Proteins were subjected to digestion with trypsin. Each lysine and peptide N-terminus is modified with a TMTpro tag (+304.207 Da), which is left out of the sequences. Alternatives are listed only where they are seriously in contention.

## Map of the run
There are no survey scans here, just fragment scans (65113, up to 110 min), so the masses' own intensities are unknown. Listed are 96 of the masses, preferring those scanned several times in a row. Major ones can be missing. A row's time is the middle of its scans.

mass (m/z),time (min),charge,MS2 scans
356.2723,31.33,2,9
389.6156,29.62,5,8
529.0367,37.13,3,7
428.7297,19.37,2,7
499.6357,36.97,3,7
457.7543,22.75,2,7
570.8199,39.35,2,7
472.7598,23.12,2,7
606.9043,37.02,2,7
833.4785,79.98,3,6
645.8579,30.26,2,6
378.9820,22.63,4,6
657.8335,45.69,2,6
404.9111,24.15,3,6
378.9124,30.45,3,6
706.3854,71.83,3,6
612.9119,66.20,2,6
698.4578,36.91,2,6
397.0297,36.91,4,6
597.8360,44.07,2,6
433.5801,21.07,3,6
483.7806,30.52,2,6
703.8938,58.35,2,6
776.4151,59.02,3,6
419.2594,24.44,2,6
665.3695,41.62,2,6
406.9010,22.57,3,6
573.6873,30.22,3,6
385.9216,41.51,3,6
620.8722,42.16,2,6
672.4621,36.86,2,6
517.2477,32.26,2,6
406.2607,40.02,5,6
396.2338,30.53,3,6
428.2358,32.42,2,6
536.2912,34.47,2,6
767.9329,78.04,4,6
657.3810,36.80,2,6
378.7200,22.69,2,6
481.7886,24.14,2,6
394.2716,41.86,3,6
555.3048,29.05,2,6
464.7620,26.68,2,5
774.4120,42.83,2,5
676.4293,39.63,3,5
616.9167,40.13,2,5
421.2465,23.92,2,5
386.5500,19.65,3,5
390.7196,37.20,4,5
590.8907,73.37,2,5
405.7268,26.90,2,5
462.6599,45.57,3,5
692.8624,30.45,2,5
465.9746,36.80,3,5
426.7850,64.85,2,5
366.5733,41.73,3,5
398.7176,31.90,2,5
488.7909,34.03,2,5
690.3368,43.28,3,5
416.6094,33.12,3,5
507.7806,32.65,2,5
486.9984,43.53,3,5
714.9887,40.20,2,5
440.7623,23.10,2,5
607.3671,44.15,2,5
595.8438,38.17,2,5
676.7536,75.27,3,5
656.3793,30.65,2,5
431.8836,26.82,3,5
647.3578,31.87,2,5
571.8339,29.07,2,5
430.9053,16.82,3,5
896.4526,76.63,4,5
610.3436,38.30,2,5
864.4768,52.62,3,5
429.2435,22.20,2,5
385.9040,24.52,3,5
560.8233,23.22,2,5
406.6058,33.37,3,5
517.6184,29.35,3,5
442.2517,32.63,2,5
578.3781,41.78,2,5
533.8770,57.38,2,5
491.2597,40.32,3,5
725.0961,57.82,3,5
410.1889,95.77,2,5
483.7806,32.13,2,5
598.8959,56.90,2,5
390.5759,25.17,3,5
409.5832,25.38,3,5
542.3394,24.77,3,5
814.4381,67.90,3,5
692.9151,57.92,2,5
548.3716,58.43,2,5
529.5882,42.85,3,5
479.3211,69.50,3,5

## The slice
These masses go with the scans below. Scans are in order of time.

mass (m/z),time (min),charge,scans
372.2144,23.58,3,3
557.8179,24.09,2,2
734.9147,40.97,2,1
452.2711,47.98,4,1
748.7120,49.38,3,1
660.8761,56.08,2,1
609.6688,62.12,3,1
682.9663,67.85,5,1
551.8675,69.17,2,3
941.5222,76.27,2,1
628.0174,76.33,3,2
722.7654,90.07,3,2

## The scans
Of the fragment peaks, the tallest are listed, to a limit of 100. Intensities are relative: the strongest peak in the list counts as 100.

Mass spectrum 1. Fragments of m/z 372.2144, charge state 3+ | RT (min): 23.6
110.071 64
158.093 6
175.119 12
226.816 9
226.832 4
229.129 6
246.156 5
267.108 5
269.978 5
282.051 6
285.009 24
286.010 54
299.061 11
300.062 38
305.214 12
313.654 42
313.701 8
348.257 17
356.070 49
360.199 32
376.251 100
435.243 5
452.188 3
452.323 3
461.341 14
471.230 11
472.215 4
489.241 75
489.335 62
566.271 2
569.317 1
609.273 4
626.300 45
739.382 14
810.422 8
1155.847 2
Plausible peptides: {"AIHENAR": "99%"}
Explained peaks: 175.119 y1, 246.156 y2, 360.199 y3, 489.241 y4, 626.300 y5, 313.654 y5(2+), 739.382 y6, 376.251 b1, 489.335 b2, 313.701 b3(2+), 435.243 b5(2+), 158.093 y1-NH3, 229.129 y2-NH3, 471.230 y4-H2O, 472.215 y4-NH3, 609.273 y5-NH3, 348.257 a1, 461.341 a2, 267.108 int HE, 452.188 int HENA, 110.071 Imm-H, 305.214 intact tag

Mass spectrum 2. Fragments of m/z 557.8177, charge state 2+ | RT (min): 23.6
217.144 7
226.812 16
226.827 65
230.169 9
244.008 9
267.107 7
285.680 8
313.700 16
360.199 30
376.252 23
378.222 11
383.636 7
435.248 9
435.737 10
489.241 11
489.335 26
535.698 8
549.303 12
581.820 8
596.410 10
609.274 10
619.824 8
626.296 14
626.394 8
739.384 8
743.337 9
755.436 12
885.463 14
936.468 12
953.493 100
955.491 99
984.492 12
The same neutral mass as scan 1, in a different charge state and at about the same time. Shared peaks include scan 1's b1, b2, b5(2+), y3, y4, y5 and y6.
Plausible peptides: {"AIHENAR": "99%"}
Explained peaks: 360.199 y3, 489.241 y4, 626.296 y5, 739.384 y6, 376.252 b1, 489.335 b2, 626.394 b3, 755.436 b4, 378.222 b4(2+), 435.248 b5(2+), 609.274 y5-NH3, 549.303 parent-NH3(2+)

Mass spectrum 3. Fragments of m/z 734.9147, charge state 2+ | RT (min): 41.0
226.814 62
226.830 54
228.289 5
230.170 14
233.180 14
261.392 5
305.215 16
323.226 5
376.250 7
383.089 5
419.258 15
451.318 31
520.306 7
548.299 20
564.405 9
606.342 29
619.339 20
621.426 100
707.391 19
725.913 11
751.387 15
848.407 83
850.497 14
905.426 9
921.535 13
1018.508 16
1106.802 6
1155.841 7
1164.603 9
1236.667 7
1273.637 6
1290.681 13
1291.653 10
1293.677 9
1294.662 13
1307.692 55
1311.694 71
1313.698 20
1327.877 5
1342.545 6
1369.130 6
Plausible peptides: {"NEANN[+0.9840]GLK": "99%"}
Explained peaks: 451.318 y1, 564.405 y2, 621.426 y3, 850.497 y5, 921.535 y6, 419.258 b1, 548.299 b2, 619.339 b3, 848.407 b5, 905.426 b6, 1018.508 b7, 520.306 a2, 725.913 parent-H2O(2+), 305.215 intact tag

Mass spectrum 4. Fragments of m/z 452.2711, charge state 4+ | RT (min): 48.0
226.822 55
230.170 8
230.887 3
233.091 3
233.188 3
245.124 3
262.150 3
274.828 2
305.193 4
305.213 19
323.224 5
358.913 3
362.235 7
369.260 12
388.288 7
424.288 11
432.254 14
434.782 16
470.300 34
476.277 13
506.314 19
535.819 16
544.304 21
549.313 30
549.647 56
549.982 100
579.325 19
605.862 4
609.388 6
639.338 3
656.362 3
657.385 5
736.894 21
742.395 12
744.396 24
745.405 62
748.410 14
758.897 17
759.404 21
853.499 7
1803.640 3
Plausible peptides: {"GNYRKFGLSR": "90%"}
Explained peaks: 262.150 y2, 432.254 y4, 579.325 y5, 506.314 y6(2+), 362.235 b1, 476.277 b2, 639.338 b3, 245.124 y2-NH3, 657.385 y8-NH3(2+), 605.862 b5-NH3(2+), 305.213 intact tag

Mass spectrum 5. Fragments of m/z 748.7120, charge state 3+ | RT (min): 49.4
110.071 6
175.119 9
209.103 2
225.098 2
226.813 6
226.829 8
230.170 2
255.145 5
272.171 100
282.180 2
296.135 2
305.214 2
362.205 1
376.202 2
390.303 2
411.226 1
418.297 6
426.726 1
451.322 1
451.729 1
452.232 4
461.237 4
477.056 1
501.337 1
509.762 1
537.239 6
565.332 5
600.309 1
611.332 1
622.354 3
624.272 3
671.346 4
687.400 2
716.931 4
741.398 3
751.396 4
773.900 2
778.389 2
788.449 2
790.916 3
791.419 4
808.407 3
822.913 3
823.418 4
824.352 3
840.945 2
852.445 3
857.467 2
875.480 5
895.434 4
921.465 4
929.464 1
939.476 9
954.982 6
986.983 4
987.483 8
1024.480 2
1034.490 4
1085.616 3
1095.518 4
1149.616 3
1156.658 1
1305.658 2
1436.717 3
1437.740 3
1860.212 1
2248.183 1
Plausible peptides: {"LM[+15.9949]GETSPIAESHAVNDPR": "99%"}
Explained peaks: 175.119 y1, 272.171 y2, 600.309 y5, 671.346 y6, 808.407 y7, 895.434 y8, 1024.480 y9, 1095.518 y10, 1305.658 y12, 418.297 b1, 565.332 b2, 622.354 b3, 751.396 b4, 852.445 b5, 939.476 b6, 1149.616 b8, 1436.717 b11, 822.913 b13(2+), 929.464 b15(2+), 986.983 b16(2+), 255.145 y2-NH3, 501.337 b2-CH4SO, 687.400 b4-CH4SO, 788.449 b5-CH4SO, 875.480 b6-CH4SO, 921.465 b6-H2O, 1085.616 b8-CH4SO, 1156.658 b9-CH4SO, 778.389 b12-H2O(2+), 390.303 a1, 209.103 int HA, 225.098 int SH, 282.180 int PIA, 296.135 int SHA, 411.226 int PIAE, 110.071 Imm-H, 305.214 intact tag, 823.418 b13(2+) M+1, 987.483 b16(2+) M+1

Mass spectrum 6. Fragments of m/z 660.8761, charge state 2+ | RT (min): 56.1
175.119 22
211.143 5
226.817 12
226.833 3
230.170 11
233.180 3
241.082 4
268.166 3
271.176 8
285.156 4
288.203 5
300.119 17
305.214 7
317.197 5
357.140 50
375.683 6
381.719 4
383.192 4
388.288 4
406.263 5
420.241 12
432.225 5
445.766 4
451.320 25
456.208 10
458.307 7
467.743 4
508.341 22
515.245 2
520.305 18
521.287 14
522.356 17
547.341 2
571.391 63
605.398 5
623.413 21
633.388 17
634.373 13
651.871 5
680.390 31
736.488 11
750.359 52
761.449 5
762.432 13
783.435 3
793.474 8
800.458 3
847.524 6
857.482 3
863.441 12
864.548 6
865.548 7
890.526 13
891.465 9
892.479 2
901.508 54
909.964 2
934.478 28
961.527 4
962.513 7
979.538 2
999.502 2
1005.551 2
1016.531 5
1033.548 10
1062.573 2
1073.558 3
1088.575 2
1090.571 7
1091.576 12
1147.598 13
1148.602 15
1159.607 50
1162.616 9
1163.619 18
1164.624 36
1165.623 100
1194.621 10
Plausible peptides: {"DTNDIAVLR": "99%"}
Explained peaks: 175.119 y1, 288.203 y2, 458.307 y4, 571.391 y5, 800.458 y7, 901.508 y8, 420.241 b1, 521.287 b2, 750.359 b4, 863.441 b5, 934.478 b6, 1033.548 b7, 271.176 y2-NH3, 783.435 y7-NH3, 1005.551 a7, 651.871 parent-H2O(2+), 305.214 intact tag

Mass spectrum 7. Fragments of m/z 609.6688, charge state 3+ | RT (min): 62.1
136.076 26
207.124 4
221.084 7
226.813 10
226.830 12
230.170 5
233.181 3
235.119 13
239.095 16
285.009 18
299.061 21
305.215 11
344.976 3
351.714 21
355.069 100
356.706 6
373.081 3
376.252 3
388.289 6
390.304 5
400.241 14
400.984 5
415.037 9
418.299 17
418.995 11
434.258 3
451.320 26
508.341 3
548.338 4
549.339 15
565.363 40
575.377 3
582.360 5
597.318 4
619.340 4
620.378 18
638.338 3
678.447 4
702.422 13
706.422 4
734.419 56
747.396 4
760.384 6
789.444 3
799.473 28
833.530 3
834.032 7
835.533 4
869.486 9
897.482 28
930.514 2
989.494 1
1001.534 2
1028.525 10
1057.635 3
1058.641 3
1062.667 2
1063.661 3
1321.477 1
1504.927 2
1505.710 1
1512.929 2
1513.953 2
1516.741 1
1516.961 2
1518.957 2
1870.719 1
Plausible peptides: {"IMANYMPHNK": "99%"}
Explained peaks: 451.320 y1, 565.363 y2, 702.422 y3, 351.714 y3(2+), 799.473 y4, 400.241 y4(2+), 930.514 y5, 418.299 b1, 549.339 b2, 620.378 b3, 734.419 b4, 897.482 b5, 1028.525 b6, 548.338 y2-NH3, 390.304 a1, 706.422 a4, 869.486 a5, 207.124 int PH-CO, 235.119 int PH, 136.076 Imm-Y, 305.215 intact tag

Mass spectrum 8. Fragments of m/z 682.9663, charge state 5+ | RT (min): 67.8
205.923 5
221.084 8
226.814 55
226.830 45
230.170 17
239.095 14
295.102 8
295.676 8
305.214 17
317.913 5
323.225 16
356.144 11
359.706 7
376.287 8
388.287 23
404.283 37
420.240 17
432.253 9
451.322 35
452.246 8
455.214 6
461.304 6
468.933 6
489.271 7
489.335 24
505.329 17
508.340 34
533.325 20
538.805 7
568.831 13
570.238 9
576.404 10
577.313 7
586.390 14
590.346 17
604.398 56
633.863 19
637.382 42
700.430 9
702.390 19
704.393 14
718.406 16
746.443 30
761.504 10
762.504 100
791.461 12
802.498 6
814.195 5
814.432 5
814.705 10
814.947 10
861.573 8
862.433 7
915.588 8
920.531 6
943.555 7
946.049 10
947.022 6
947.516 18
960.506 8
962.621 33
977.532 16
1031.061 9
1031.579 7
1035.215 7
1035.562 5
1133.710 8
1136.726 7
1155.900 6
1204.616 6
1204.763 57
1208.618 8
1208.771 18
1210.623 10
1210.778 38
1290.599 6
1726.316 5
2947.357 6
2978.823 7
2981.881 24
Plausible peptides: {"DLGQQGGVKPEEVDWQDNGLEGK": "90%"}
Explained peaks: 451.322 y1, 508.340 y2, 637.382 y3, 420.240 b1, 533.325 b2, 590.346 b3, 718.406 b4, 960.506 b7, 746.443 b9(2+), 1031.061 b14(2+), 505.329 a2, 305.214 intact tag
Another precursor seems to contribute: VTVPTLK [z=2] - 604.398 b3, 762.504 y4, 802.498 b5, 861.573 y5, 915.588 b6, 962.621 y6

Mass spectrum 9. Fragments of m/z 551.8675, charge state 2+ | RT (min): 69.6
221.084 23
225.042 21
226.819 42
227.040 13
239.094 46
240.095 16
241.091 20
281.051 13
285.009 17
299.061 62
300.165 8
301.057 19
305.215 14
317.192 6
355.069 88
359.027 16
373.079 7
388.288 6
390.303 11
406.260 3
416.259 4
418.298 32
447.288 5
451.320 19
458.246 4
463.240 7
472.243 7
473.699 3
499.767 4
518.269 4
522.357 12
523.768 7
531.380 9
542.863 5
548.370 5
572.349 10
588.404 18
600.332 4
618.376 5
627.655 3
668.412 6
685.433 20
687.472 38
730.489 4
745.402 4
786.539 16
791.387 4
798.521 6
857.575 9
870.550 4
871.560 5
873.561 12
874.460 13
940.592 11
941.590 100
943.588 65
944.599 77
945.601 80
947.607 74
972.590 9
Plausible peptides: {"ILGVVAAR": "99%"}
Explained peaks: 317.192 y3, 416.259 y4, 572.349 y6, 685.433 y7, 418.298 b1, 531.380 b2, 588.404 b3, 687.472 b4, 786.539 b5, 857.575 b6, 300.165 y3-NH3, 668.412 y7-NH3, 390.303 a1, 542.863 parent-H2O(2+), 305.215 intact tag

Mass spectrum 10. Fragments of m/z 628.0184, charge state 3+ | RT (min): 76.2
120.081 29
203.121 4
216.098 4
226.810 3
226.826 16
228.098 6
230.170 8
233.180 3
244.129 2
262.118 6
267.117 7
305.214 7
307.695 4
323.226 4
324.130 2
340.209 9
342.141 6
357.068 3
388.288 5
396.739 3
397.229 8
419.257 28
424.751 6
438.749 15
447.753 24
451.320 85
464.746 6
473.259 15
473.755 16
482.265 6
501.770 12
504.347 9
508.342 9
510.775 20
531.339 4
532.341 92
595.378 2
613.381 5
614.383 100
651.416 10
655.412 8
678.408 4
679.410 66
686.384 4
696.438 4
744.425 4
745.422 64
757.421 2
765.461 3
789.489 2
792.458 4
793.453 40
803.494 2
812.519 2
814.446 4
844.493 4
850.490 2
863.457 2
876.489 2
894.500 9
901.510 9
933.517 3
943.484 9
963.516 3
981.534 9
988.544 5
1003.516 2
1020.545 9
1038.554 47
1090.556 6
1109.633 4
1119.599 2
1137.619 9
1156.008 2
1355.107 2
Plausible peptides: {"NLFNTSGVMYK": "99%"}
Explained peaks: 451.320 y1, 614.383 y2, 307.695 y2(2+), 745.422 y3, 844.493 y4, 901.510 y5, 988.544 y6, 419.257 b1, 532.341 b2, 679.410 b3, 793.453 b4, 894.500 b5, 981.534 b6, 1038.554 b7, 1137.619 b8, 876.489 b5-H2O, 963.516 b6-H2O, 1020.545 b7-H2O, 504.347 a2, 651.416 a3, 765.461 a4, 1109.633 a8, 216.098 int NT, 244.129 int SGV, 262.118 int FN, 120.081 Imm-F, 305.214 intact tag
Another precursor seems to contribute: YFAAGEFHFGK [z=3] - 508.342 y2, 655.412 y3, 686.384 b3, 757.421 b4, 814.446 b5, 943.484 b6, 1090.556 b7

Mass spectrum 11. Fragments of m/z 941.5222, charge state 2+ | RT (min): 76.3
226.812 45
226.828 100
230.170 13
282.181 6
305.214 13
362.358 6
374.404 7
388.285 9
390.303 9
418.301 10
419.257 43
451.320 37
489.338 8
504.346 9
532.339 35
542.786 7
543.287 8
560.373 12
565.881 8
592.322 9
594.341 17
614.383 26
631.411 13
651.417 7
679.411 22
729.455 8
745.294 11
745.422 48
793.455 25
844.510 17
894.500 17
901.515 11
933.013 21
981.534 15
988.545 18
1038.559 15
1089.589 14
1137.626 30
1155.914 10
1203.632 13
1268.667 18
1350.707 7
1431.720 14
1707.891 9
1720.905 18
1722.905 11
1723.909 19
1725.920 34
The same neutral mass as scan 10, in a different charge state and at about the same time. Shared peaks include that scan's b6, b7, b8, y1, y2, y3, y5 and y6.
Plausible peptides: {"NLFNTSGVMYK": "99%"}
Explained peaks: 451.320 y1, 614.383 y2, 745.422 y3, 901.515 y5, 988.545 y6, 1089.589 y7, 1203.632 y8, 1350.707 y9, 419.257 b1, 532.339 b2, 679.411 b3, 793.455 b4, 894.500 b5, 981.534 b6, 1038.559 b7, 1137.626 b8, 1268.667 b9, 1431.720 b10, 504.346 a2, 651.417 a3, 933.013 parent-NH3(2+), 305.214 intact tag

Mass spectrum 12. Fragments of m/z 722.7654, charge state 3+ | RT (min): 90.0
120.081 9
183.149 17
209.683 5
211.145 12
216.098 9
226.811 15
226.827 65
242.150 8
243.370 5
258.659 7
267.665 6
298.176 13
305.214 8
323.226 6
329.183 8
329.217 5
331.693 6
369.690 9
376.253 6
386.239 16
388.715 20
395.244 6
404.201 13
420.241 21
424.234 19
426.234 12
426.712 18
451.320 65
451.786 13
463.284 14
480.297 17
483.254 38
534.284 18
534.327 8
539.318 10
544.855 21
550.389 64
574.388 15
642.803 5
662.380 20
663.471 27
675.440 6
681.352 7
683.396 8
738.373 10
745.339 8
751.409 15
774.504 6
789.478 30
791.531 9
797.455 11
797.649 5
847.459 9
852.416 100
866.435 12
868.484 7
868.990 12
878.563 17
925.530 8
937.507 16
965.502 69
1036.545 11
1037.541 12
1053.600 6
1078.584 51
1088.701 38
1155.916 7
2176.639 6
Plausible peptides: {"N[+0.9840]NFGNLIPLSQLVK": "95%"}
Explained peaks: 451.320 y1, 550.389 y2, 663.471 y3, 791.531 y4, 878.563 y5, 1088.701 y7, 544.855 y7(2+), 420.241 b1, 534.284 b2, 681.352 b3, 738.373 b4, 852.416 b5, 965.502 b6, 1078.584 b7, 774.504 y4-NH3, 937.507 a6, 183.149 int IP-CO, 211.145 int IP, 216.098 int SQ, 242.150 int QL, 298.176 int PLS, 329.183 int LSQ, 426.234 int PLSQ, 539.318 int PLSQL, 120.081 Imm-F, 305.214 intact tag

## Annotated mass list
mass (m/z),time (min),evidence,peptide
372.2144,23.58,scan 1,AIHENAR
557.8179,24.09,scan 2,AIHENAR
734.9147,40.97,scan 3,NEANN[+0.9840]GLK
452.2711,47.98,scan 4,GNYRKFGLSR
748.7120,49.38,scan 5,LM[+15.9949]GETSPIAESHAVNDPR
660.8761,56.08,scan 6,DTNDIAVLR
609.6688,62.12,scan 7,IMANYMPHNK
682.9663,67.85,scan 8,DLGQQGGVKPEEVDWQDNGLEGK
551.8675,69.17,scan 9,ILGVVAAR
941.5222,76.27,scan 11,NLFNTSGVMYK
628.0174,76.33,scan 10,NLFNTSGVMYK
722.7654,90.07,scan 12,N[+0.9840]NFGNLIPLSQLVK